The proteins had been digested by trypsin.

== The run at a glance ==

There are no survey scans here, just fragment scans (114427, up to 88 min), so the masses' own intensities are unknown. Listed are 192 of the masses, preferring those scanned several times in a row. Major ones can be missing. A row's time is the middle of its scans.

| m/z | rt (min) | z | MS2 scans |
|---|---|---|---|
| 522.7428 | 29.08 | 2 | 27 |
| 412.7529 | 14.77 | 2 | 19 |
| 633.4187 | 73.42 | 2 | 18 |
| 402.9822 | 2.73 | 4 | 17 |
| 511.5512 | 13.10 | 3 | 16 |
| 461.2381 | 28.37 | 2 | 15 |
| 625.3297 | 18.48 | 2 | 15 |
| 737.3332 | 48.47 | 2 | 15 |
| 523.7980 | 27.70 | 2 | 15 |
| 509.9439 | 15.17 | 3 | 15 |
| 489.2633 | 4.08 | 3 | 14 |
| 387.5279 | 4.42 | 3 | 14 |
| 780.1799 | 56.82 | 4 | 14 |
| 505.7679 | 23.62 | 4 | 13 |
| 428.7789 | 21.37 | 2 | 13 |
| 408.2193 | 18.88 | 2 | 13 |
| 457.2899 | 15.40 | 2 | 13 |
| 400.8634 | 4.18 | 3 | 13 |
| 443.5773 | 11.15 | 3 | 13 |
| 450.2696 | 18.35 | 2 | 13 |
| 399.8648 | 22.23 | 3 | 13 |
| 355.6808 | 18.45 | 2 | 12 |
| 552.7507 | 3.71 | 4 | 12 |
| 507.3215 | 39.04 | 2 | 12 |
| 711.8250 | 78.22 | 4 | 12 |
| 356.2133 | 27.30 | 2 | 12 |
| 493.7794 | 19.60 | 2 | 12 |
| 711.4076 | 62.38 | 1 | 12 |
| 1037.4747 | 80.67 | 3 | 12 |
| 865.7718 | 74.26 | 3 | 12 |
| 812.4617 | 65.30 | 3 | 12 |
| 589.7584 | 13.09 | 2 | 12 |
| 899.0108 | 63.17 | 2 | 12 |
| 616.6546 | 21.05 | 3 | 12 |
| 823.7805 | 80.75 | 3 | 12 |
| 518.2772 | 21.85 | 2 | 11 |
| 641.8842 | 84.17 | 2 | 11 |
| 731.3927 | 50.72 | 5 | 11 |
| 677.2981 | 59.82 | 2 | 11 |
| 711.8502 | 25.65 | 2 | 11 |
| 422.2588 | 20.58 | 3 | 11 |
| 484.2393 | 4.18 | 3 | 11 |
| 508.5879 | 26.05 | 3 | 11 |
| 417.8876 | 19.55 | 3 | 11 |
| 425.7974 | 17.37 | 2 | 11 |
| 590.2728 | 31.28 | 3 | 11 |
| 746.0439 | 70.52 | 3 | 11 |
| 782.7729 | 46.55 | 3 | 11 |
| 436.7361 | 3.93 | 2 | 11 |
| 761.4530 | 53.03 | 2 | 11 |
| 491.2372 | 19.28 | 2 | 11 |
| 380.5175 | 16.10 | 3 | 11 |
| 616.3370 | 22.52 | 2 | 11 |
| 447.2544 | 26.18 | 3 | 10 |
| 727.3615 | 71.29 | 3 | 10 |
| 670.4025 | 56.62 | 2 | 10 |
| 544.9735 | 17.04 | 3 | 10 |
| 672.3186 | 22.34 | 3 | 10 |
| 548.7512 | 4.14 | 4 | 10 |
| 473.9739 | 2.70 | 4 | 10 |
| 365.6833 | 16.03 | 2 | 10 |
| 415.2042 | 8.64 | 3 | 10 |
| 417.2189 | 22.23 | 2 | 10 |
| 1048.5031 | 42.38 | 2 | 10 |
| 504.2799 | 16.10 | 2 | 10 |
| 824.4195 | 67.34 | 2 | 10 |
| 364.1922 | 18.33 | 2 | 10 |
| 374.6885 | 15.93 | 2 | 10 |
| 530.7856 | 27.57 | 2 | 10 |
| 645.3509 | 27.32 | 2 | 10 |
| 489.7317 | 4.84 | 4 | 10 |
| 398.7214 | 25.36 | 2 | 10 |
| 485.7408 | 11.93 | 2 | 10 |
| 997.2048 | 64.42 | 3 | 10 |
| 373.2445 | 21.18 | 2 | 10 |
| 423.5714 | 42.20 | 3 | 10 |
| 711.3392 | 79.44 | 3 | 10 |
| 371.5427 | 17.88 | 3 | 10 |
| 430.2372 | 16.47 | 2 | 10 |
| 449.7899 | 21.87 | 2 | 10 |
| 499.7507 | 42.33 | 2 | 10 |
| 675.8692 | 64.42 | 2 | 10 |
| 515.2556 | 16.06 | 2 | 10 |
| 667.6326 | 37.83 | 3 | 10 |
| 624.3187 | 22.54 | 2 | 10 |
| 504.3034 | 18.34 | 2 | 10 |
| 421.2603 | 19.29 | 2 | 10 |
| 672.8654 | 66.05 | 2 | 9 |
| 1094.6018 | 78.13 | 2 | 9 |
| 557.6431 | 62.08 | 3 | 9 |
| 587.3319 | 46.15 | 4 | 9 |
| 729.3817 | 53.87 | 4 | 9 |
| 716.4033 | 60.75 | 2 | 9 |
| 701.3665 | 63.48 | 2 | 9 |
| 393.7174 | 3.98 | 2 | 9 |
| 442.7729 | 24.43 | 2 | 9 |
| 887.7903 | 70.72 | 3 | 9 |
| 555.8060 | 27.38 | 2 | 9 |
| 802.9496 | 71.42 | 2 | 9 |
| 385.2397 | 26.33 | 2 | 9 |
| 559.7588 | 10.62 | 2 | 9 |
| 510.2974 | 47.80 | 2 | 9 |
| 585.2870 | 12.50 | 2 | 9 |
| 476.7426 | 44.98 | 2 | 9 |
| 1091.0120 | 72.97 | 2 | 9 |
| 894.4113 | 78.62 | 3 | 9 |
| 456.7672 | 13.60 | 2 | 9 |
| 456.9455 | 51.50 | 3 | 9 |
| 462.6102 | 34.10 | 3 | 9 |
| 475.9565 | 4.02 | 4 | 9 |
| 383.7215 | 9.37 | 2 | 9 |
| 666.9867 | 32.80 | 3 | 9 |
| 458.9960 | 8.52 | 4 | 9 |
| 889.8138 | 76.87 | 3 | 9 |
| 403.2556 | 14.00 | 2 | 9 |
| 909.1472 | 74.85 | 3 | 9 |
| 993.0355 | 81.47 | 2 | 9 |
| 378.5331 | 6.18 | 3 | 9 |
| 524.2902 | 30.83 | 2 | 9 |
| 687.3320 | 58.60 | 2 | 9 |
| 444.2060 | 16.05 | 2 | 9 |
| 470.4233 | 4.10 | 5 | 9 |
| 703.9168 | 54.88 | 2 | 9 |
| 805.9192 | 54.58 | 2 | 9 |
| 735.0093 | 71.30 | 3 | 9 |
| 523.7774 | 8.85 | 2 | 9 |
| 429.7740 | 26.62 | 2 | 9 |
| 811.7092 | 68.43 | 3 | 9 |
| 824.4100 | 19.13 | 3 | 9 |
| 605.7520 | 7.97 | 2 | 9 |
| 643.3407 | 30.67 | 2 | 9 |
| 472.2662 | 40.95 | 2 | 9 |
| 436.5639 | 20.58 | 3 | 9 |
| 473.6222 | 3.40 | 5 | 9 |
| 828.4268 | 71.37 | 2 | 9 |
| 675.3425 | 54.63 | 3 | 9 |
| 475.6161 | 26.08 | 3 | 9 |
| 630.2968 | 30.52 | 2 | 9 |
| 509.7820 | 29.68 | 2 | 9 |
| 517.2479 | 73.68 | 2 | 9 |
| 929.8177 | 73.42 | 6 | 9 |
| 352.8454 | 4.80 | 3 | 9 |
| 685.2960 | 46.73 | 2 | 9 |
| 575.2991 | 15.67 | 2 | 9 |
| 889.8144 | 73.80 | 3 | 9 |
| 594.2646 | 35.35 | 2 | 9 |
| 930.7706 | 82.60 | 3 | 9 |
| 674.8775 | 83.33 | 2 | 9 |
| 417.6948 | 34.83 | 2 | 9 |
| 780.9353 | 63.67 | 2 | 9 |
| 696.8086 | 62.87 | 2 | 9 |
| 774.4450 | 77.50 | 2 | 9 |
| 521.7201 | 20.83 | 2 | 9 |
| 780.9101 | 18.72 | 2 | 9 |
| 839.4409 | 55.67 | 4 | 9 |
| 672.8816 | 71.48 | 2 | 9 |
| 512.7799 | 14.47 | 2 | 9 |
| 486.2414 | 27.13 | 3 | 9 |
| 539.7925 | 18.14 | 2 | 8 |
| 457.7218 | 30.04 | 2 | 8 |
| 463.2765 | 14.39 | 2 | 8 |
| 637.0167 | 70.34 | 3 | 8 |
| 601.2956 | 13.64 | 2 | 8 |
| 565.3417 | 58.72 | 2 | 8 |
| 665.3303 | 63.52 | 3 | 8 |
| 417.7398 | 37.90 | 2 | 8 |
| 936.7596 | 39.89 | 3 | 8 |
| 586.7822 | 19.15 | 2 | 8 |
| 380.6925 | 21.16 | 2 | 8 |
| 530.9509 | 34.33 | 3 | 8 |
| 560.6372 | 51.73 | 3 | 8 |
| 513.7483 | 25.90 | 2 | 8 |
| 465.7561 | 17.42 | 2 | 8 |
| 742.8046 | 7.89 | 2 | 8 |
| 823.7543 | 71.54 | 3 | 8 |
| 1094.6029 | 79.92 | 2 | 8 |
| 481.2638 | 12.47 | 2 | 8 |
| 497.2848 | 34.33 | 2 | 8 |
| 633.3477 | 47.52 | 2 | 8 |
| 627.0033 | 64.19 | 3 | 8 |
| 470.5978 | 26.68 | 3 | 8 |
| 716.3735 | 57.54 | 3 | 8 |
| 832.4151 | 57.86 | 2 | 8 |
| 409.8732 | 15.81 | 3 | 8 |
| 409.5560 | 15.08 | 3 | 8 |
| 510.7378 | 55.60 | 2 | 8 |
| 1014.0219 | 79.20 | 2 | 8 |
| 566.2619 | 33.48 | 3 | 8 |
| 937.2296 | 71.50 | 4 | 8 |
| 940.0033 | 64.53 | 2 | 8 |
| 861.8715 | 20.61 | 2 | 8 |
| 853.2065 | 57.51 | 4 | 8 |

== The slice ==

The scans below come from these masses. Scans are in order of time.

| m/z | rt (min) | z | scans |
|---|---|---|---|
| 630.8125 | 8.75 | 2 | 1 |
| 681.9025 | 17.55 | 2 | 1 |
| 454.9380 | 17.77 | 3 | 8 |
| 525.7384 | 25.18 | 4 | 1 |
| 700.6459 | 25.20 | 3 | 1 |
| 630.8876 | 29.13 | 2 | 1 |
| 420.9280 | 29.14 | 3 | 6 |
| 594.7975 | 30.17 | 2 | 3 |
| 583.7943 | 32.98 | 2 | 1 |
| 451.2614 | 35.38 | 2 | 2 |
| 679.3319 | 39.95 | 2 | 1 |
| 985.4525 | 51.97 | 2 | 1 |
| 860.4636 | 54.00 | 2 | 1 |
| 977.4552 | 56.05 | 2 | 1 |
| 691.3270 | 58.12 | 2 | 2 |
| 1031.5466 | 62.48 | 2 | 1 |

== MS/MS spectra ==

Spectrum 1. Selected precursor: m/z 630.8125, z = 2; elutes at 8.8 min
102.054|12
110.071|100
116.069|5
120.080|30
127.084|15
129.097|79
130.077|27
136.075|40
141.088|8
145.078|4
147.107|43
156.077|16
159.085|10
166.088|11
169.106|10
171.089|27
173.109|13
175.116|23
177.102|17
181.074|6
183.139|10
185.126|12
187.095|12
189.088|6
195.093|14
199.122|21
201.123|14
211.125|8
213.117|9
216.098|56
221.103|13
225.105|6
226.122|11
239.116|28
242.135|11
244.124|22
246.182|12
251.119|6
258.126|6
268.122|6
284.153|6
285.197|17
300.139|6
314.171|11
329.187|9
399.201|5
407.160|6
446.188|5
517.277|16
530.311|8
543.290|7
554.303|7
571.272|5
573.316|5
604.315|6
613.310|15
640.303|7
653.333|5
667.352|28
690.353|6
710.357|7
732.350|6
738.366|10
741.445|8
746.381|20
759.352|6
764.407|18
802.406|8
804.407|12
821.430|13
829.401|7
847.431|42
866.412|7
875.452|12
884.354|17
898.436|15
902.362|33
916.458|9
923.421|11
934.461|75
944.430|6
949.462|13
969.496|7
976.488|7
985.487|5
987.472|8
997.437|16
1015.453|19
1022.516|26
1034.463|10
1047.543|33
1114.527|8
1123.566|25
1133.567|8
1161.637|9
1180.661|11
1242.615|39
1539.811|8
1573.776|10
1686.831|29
Marked peaks:
- 246.18: y2
- 804.41: y7
- 875.45: y8
- 1022.52: y9
- 1123.57: y10
- 239.12: b2
- 571.27: b5
- 902.36: b8
- 1015.45: b9
- 1114.53: b10
- 221.10: b2-H2O
- 884.35: b8-H2O
- 997.44: b9-H2O
- 110.07: Imm-H
- 120.08: Imm-F
Top hit: HTFANSEDLVK [99%]

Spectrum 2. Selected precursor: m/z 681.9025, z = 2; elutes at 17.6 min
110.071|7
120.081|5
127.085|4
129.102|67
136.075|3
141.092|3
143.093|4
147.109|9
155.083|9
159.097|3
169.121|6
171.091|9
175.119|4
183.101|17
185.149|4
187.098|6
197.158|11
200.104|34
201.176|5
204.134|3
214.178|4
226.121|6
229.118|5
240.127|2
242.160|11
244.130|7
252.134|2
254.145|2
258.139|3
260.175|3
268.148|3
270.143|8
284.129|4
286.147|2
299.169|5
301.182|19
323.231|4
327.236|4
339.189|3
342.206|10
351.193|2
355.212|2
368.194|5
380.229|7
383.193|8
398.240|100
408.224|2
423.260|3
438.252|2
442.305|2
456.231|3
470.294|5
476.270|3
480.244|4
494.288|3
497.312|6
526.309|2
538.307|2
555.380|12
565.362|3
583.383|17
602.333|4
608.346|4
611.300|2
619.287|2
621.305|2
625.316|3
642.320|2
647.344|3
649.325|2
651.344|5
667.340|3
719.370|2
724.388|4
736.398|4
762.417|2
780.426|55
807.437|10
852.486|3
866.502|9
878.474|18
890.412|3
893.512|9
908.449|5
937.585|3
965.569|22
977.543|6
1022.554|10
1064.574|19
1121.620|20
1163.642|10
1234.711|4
Marked peaks:
- 204.13: y2
- 398.24: y4
- 497.31: y5
- 780.43: y8
- 893.51: y9
- 1022.55: y10
- 1121.62: y11
- 1234.71: y12
- 470.29: b4
- 583.38: b5
- 866.50: b8
- 965.57: b9
- 129.10: y1-H2O
- 380.23: y4-H2O
- 608.35: y6-H2O
- 762.42: y8-H2O
- 438.25: y9-H2O^2
- 442.31: a4
- 252.13: internal PPG
- 383.19: internal PGEV
- 480.24: internal PGEVP
Top hit: KIVEIPGEVPPGK [99%]
Probably co-isolated: AQVSVAAQNAYLK [z=2] - b2 200.10, b3 299.17, y3 423.26, y6 736.40, y7 807.44, y8 878.47, y9 977.54, y10 1064.57, y11 1163.64

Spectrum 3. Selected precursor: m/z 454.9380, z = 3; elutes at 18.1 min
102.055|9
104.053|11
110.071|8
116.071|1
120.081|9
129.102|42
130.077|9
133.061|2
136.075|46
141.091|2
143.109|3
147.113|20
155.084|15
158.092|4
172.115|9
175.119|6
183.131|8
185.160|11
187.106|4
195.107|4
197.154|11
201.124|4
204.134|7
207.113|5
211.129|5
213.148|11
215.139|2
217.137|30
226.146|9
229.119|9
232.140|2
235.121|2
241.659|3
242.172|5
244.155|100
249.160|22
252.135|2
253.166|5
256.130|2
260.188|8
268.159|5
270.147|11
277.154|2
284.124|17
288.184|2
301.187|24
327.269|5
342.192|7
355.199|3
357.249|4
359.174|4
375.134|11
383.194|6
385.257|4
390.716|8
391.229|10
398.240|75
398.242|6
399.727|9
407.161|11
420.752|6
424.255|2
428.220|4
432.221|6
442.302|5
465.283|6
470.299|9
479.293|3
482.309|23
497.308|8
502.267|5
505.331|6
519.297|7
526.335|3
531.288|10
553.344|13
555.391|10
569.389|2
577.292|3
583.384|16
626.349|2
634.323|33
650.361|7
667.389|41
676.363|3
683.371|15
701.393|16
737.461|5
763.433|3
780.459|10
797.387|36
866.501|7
Same neutral mass as scan 2, at another charge. The peaks in common include that scan's b4, b5, b8, y2, y4 and y5.
Marked peaks:
- 147.11: y1
- 204.13: y2
- 301.19: y3
- 398.24: y4
- 497.31: y5
- 249.16: y5^2
- 626.35: y6
- 683.37: y7
- 342.19: y7^2
- 390.72: y8^2
- 470.30: b4
- 583.38: b5
- 737.46: b7
- 866.50: b8
- 129.10: y1-H2O
- 187.11: y2-NH3
- 442.30: a4
- 555.39: a5
- 252.14: internal PPG
- 284.12: internal PGE
- 383.19: internal PGEV
- 102.06: Imm-E
Top hit: KIVEIPGEVPPGK [99%]

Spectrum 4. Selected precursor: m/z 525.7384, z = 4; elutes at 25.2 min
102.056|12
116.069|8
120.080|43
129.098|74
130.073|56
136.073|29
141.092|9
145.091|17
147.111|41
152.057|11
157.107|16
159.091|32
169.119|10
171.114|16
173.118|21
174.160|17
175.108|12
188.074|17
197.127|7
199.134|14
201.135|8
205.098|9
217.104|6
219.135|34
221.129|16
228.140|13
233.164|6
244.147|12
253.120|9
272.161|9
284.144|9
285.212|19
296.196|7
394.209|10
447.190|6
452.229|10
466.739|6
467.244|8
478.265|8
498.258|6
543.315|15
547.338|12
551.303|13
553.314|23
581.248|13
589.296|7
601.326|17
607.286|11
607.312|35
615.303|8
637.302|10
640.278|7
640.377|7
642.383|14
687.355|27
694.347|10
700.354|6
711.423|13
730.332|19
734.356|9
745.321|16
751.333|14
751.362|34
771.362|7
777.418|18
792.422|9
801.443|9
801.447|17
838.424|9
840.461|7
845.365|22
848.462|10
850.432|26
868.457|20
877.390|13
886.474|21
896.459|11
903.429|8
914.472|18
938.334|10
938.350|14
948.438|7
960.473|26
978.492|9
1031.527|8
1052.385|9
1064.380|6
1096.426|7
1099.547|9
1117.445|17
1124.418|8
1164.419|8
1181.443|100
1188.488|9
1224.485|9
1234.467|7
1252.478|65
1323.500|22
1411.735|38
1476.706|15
Marked peaks:
- 147.11: y1
- 478.27: y4
- 607.31: y5
- 777.42: y7
- 848.46: y8
- 938.35: b8
- 1124.42: b9
- 1181.44: b10
- 1252.48: b11
- 1323.50: b12
- 543.32: y5-CH4SO
- 589.30: y5-H2O
- 642.38: y6-CH4SO
- 1117.45: b10-CH4SO
- 1164.42: b10-NH3
- 1188.49: b11-CH4SO
- 1234.47: b11-H2O
- 1096.43: a9
- 1224.49: a11
- 447.19: internal AVEM[Oxidation]
- 102.06: Imm-E
- 159.09: Imm-W
Top hit: TM[Oxidation]HNHGEDWGAAAVEM[Oxidation]AIK [90%]

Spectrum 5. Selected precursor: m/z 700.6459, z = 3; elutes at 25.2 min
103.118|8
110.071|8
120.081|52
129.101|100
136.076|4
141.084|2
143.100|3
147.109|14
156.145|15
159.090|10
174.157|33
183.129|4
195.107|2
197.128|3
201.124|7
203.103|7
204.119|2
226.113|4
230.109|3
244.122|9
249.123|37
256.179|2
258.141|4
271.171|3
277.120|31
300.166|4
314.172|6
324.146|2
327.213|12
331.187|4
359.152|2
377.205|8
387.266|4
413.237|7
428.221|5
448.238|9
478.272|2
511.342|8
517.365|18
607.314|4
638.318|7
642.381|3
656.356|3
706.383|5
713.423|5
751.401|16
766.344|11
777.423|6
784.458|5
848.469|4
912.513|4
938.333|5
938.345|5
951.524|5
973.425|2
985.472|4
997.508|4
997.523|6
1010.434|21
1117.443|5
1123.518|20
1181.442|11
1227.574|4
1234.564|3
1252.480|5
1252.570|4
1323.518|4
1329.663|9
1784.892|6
Same neutral mass as scan 4, at another charge and at about the same time. The peaks in common include that scan's b8, b10, b11, b12, y4, y5, y7 and y8.
Marked peaks:
- 478.27: y4
- 607.31: y5
- 706.38: y6
- 777.42: y7
- 848.47: y8
- 938.35: b8
- 1181.44: b10
- 1252.48: b11
- 1323.52: b12
- 129.10: y1-H2O
- 642.38: y6-CH4SO
- 713.42: y7-CH4SO
- 784.46: y8-CH4SO
- 912.51: y10-CH4SO
- 1117.44: b10-CH4SO
- 110.07: Imm-H
- 159.09: Imm-W
Top hit: TM[Oxidation]HNHGEDWGAAAVEM[Oxidation]AIK [90%]

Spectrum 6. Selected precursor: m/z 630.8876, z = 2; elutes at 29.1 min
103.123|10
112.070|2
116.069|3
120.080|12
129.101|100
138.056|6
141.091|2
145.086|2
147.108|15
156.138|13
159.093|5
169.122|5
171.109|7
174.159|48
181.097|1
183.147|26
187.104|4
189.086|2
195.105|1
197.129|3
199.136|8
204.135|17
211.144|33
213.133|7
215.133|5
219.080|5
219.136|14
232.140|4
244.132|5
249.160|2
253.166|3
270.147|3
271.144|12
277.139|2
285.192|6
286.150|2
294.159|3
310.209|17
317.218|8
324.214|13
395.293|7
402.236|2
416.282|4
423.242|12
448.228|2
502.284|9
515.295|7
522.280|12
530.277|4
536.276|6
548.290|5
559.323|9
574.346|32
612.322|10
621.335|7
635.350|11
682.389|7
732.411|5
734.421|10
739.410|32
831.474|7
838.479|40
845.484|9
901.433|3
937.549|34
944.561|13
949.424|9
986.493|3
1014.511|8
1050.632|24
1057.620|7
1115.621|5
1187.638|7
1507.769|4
Marked peaks:
- 204.14: y2
- 317.22: y3
- 416.28: y4
- 682.39: y6
- 739.41: y7
- 838.48: y8
- 937.55: y9
- 1050.63: y10
- 574.35: y11^2
- 211.14: b2
- 845.48: b8
- 423.24: b8^2
- 944.56: b9
- 129.10: y1-H2O
- 183.15: a2
Top hit: LPLVVGHEVIGK [99%]

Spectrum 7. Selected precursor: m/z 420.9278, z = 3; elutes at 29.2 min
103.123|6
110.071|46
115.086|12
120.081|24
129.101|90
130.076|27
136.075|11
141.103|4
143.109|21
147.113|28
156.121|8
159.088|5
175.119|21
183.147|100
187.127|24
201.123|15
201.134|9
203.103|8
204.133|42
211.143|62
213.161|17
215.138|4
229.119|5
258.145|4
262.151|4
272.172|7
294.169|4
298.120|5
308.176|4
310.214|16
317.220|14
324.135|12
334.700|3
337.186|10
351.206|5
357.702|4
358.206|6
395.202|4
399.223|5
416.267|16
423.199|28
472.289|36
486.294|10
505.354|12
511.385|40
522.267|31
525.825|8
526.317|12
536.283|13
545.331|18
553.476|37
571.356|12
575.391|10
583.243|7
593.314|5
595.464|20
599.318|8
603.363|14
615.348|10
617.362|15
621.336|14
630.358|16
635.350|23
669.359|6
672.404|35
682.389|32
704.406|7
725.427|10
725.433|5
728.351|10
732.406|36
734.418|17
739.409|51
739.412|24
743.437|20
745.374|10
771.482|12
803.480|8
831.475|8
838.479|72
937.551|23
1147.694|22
The same neutral mass as scan 6, in a different charge state and at about the same time. Shared peaks include that scan's b2, y2, y3, y6, y7, y8 and y9.
Marked peaks:
- 147.11: y1
- 204.13: y2
- 317.22: y3
- 545.33: y5
- 682.39: y6
- 739.41: y7
- 838.48: y8
- 937.55: y9
- 525.83: y10^2
- 1147.69: y11
- 211.14: b2
- 129.10: y1-H2O
- 183.15: a2
- 310.21: internal PLV
- 399.22: internal EVIG
- 423.20: internal VGHE
- 603.36: internal PLVVGH
- 110.07: Imm-H
Top hit: LPLVVGHEVIGK [99%]

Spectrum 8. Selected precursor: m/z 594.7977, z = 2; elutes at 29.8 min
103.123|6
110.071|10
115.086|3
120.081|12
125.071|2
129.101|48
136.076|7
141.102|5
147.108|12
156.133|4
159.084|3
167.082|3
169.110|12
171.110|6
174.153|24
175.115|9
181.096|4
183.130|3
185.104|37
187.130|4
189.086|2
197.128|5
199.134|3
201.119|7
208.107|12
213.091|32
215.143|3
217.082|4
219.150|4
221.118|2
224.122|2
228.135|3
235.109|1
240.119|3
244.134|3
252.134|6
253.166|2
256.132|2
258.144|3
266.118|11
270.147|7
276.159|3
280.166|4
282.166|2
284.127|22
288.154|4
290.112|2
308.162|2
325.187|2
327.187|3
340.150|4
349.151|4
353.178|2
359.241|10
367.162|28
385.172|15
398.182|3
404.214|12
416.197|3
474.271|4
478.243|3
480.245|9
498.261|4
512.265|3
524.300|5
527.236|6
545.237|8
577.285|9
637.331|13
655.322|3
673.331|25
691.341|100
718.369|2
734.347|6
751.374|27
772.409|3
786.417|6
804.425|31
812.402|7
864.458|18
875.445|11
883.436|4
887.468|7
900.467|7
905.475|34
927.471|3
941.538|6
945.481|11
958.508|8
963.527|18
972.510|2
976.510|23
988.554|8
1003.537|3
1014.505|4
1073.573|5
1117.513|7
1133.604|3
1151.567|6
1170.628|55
Marked peaks:
- 276.16: y2
- 404.21: y4
- 691.34: y6
- 804.43: y7
- 905.48: y8
- 976.51: y9
- 1073.57: y10
- 284.13: b3
- 385.17: b4
- 498.26: b5
- 258.14: y2-H2O
- 673.33: y6-H2O
- 786.42: y7-H2O
- 887.47: y8-H2O
- 958.51: y9-H2O
- 266.12: b3-H2O
- 367.16: b4-H2O
- 480.25: b5-H2O
- 256.13: a3
- 252.13: internal PAT-H2O
- 270.15: internal PAT
- 416.20: internal PW[Trp->Kynurenin]GA
- 545.24: internal PW[Trp->Kynurenin]GAE
Top hit: DPATLPW[Trp->Kynurenin]GAEK [90%]

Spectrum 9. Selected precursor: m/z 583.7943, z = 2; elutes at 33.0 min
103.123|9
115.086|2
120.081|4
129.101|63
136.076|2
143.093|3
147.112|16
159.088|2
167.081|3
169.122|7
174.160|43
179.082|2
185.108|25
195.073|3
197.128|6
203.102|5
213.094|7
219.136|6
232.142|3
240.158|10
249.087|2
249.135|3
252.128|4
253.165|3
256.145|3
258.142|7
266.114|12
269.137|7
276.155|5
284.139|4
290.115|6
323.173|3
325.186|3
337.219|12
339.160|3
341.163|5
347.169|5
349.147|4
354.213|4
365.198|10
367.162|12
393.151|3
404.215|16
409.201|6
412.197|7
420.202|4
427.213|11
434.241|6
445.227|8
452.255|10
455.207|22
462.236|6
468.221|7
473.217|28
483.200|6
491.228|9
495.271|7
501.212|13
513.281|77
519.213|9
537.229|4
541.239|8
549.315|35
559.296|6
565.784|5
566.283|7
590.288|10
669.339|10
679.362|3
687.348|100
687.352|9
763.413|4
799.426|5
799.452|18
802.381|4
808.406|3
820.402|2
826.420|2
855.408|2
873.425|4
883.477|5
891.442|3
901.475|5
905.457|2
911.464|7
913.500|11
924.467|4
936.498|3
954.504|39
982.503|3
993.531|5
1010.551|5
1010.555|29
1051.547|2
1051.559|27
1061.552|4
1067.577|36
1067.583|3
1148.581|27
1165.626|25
Against scan 8, this peptide measures about 22.01 Da lighter. The peaks in common include scan 8's y2 and y4. Moved by the same mass: that scan's y8 to 883.48, y9 to 954.50, y10 to 1051.56.
Marked peaks:
- 147.11: y1
- 276.16: y2
- 404.22: y4
- 590.29: y5
- 687.35: y6
- 883.48: y8
- 954.50: y9
- 1051.56: y10
- 367.16: b4
- 820.40: b8
- 891.44: b9
- 129.10: y1-H2O
- 258.14: y2-H2O
- 669.34: y6-H2O
- 936.50: y9-H2O
- 195.07: b2-H2O
- 266.11: b3-H2O
- 349.15: b4-H2O
- 462.24: b5-H2O
- 559.30: b6-H2O
- 802.38: b8-H2O
- 873.43: b9-H2O
- 341.16: internal PWG
- 412.20: internal PWGA
- 541.24: internal PWGAE
Top hit: DPAT[Dehydrated]LPWGAEK [50%]

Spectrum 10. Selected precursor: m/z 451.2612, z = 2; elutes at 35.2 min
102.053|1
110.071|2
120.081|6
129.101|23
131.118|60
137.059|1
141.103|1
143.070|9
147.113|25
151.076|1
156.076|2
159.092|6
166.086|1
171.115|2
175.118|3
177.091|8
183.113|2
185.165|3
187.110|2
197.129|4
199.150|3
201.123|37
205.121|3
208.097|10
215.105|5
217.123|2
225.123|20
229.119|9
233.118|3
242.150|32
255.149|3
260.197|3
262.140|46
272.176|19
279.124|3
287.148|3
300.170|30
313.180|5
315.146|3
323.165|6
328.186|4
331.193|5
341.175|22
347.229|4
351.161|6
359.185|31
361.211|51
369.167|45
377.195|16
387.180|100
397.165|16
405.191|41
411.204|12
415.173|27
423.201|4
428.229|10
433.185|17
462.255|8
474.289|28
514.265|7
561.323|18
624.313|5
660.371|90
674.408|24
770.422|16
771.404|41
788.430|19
Marked peaks:
- 147.11: y1
- 262.14: y2
- 361.21: y3
- 474.29: y4
- 660.37: y5
- 788.43: y6
- 242.15: b2
- 428.23: b3
- 129.10: y1-H2O
- 770.42: y6-H2O
- 771.40: y6-NH3
- 225.12: b2-NH3
- 411.20: b3-NH3
- 328.19: internal LVD
- 514.27: internal WLVD
- 159.09: Imm-W
Top hit: LQWLVDK [99%]

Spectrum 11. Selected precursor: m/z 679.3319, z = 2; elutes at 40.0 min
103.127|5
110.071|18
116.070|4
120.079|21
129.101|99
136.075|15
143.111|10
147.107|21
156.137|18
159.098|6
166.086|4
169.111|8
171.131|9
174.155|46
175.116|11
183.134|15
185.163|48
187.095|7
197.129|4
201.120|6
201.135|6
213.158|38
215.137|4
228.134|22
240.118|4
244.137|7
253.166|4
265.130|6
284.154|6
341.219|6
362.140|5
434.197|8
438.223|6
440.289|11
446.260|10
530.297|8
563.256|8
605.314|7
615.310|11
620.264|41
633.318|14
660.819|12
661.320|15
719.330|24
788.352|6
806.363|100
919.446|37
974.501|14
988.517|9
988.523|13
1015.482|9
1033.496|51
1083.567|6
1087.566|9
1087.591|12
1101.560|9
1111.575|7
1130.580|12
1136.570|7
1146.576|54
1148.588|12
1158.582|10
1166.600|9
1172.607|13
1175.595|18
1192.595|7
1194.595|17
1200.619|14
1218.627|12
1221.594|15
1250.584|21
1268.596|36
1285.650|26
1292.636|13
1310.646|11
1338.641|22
Marked peaks: no ion series assigned
Top hit: no reliable match

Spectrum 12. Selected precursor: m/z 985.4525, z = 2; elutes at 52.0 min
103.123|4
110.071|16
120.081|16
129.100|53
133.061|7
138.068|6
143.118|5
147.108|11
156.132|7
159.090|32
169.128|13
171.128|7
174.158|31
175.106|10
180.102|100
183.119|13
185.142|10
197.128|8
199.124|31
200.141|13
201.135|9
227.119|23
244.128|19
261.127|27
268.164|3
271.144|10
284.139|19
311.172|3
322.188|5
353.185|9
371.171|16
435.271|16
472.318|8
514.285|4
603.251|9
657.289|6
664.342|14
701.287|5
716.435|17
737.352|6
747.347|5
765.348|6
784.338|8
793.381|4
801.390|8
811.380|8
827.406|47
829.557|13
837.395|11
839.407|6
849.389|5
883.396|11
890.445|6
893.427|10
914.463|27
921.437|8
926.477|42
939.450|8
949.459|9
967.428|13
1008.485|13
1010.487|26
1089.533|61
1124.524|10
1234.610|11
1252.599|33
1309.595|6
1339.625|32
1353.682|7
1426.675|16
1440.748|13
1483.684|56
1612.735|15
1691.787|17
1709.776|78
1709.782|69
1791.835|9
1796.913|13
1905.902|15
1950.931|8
Marked peaks:
- 322.19: y2
- 435.27: y3
- 664.34: y5
- 827.41: y6
- 926.48: y7
- 1089.53: y8
- 1252.60: y9
- 1339.63: y10
- 1426.68: y11
- 1483.68: y12
- 1612.74: y13
- 1709.78: y14
- 261.13: b2
- 197.13: b2-CH4SO
- 120.08: Imm-F
Top hit: LM[Oxidation]PEGSSYYVYNDIFR [99%]

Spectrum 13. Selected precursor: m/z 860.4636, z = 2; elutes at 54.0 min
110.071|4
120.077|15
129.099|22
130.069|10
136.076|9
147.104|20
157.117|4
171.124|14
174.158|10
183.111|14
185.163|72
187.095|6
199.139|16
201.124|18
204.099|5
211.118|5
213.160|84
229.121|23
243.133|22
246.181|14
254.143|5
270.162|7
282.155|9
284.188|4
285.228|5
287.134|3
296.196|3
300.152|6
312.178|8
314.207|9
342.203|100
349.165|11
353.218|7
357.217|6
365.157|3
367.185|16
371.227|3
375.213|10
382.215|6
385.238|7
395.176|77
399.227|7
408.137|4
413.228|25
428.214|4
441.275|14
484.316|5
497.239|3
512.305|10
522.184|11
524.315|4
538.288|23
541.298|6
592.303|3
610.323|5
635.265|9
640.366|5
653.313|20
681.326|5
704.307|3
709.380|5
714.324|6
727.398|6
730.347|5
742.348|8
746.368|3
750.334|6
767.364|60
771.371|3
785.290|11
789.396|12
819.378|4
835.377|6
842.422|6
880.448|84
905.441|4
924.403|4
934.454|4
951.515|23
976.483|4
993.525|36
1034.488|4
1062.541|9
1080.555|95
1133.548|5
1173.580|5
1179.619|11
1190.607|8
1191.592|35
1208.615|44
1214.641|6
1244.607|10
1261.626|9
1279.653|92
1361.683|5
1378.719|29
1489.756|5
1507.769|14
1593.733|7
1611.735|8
Marked peaks:
- 246.18: y2
- 538.29: y4
- 653.31: y5
- 767.36: y6
- 880.45: y7
- 993.53: y8
- 1080.56: y9
- 1208.62: y10
- 1279.65: y11
- 1378.72: y12
- 1507.77: y13
- 213.16: b2
- 342.20: b3
- 441.28: b4
- 512.31: b5
- 640.37: b6
- 727.40: b7
- 357.22: y3-H2O
- 750.33: y6-NH3
- 1062.54: y9-H2O
- 1190.61: y10-H2O
- 1191.59: y10-NH3
- 1361.68: y12-NH3
- 1489.76: y13-H2O
- 185.16: a2
- 314.21: a3
- 484.32: a5
- 183.11: internal SI-H2O
- 201.12: internal SI
- 243.13: internal LE
- 287.13: internal AQS
- 408.14: internal DYE
- 428.21: internal EVAQ
- 522.18: internal NDYE
- 136.08: Imm-Y
Top hit: VLEVAQSIINDYEVK [99%]

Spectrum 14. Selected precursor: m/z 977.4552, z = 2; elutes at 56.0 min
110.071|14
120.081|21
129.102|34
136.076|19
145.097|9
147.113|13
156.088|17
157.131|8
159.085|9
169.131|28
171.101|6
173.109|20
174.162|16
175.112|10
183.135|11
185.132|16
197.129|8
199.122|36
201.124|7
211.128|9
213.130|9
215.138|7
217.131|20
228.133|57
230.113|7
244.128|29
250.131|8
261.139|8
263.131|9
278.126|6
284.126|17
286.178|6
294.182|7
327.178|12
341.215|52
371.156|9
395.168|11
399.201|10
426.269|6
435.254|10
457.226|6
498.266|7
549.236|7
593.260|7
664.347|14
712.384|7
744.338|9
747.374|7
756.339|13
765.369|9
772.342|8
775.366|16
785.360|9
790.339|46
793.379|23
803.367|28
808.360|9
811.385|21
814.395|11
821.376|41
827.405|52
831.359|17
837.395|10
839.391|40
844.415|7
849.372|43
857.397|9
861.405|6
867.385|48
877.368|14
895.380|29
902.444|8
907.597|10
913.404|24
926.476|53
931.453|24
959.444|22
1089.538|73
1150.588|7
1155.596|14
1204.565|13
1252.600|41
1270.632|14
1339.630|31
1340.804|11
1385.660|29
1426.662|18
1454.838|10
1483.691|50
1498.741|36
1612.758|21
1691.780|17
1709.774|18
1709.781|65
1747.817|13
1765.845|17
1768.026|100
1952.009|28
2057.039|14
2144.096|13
Compared with scan 12, the neutral mass is about 15.99 Da lighter. The peaks in common include scan 12's y6, y7, y8, y9, y10, y11, y12 and y14.
Marked peaks:
- 664.35: y5
- 827.41: y6
- 926.48: y7
- 1089.54: y8
- 1252.60: y9
- 1339.63: y10
- 1426.66: y11
- 1483.69: y12
- 1709.78: y14
- 1691.78: y14-H2O
- 284.13: internal PEG
- 371.16: internal PEGS
- 120.08: Imm-F
- 136.08: Imm-Y
Top hit: LMPEGSSYYVYNDIFR [99%]

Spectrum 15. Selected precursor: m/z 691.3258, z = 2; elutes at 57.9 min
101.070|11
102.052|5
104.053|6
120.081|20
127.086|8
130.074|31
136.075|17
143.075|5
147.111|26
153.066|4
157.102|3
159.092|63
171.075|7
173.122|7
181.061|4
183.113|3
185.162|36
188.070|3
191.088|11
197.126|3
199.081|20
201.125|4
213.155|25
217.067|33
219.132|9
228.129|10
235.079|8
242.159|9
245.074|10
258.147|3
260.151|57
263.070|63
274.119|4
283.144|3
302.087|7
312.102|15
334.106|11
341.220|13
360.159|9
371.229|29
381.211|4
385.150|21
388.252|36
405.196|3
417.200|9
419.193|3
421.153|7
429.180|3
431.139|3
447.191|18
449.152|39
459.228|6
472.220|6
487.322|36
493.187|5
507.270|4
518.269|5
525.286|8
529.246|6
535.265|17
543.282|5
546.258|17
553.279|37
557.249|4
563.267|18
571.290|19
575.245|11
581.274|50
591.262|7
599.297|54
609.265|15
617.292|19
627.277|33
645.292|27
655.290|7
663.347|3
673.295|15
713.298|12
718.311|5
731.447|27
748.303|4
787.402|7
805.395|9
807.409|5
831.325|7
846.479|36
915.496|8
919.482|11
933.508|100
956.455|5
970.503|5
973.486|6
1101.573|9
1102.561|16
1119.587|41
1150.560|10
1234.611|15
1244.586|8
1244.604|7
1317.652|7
Marked peaks:
- 147.11: y1
- 388.25: y3
- 487.32: y4
- 731.45: y6
- 846.48: y7
- 933.51: y8
- 1119.59: y9
- 1234.61: y10
- 263.07: b2
- 449.15: b3
- 371.23: y3-NH3
- 915.50: y8-H2O
- 1101.57: y9-H2O
- 1102.56: y9-NH3
- 385.15: b3-CH4SO
- 431.14: b3-H2O
- 235.08: a2
- 421.15: a3
- 334.11: internal SDM
- 341.22: internal LVQ
- 360.16: internal DML
- 447.19: internal SDML
- 459.23: internal DMLV
- 101.07: Imm-Q
- 104.05: Imm-M
- 159.09: Imm-W
Top hit: M[Oxidation]DWSDMLVQLK [99%]

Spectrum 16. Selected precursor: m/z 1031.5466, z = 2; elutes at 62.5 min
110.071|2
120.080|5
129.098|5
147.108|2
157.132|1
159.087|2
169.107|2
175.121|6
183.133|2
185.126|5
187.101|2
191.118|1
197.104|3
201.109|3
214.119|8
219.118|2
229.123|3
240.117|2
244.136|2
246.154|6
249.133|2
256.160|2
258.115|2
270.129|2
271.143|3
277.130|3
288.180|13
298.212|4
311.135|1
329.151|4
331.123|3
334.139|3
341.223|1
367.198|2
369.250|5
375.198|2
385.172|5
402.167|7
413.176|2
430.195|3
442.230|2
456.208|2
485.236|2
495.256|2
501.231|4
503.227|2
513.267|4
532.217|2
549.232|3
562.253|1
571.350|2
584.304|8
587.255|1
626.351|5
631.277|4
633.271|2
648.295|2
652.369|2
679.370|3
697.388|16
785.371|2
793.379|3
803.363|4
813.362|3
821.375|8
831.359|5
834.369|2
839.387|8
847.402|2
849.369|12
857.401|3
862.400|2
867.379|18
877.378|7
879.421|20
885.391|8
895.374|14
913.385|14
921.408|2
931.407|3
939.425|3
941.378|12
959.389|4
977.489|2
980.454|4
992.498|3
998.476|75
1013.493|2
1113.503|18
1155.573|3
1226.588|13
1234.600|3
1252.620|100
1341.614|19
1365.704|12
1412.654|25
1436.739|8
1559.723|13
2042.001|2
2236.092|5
Marked peaks:
- 175.12: y1
- 879.42: y7
- 992.50: y8
- 1155.57: y9
- 1252.62: y10
- 1365.70: y11
- 1436.74: y12
- 185.13: b2
- 298.21: b3
- 369.25: b4
- 626.35: b6
- 697.39: b7
- 501.23: y4-NH3
- 862.40: y7-NH3
- 1234.60: y10-H2O
- 679.37: b7-H2O
- 157.13: a2
- 442.23: internal IAEQ
Top hit: ALIAEQAIPYIPTYDDLR [99%]

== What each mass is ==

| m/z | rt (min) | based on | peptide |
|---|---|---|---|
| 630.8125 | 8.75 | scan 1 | HTFANSEDLVK |
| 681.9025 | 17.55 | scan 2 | KIVEIPGEVPPGK |
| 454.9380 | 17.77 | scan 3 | KIVEIPGEVPPGK |
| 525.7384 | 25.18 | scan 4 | TM[Oxidation]HNHGEDWGAAAVEM[Oxidation]AIK |
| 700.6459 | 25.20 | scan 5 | TM[Oxidation]HNHGEDWGAAAVEM[Oxidation]AIK |
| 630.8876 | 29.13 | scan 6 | LPLVVGHEVIGK |
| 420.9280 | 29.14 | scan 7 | LPLVVGHEVIGK |
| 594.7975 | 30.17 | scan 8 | DPATLPW[Trp->Kynurenin]GAEK |
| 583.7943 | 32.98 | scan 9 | DPAT[Dehydrated]LPWGAEK (uncertain) |
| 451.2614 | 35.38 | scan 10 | LQWLVDK |
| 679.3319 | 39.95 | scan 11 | not assigned |
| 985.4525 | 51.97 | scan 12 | LM[Oxidation]PEGSSYYVYNDIFR |
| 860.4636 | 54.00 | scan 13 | VLEVAQSIINDYEVK |
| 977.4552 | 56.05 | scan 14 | LMPEGSSYYVYNDIFR |
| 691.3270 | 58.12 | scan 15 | M[Oxidation]DWSDMLVQLK |
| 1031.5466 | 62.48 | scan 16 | ALIAEQAIPYIPTYDDLR |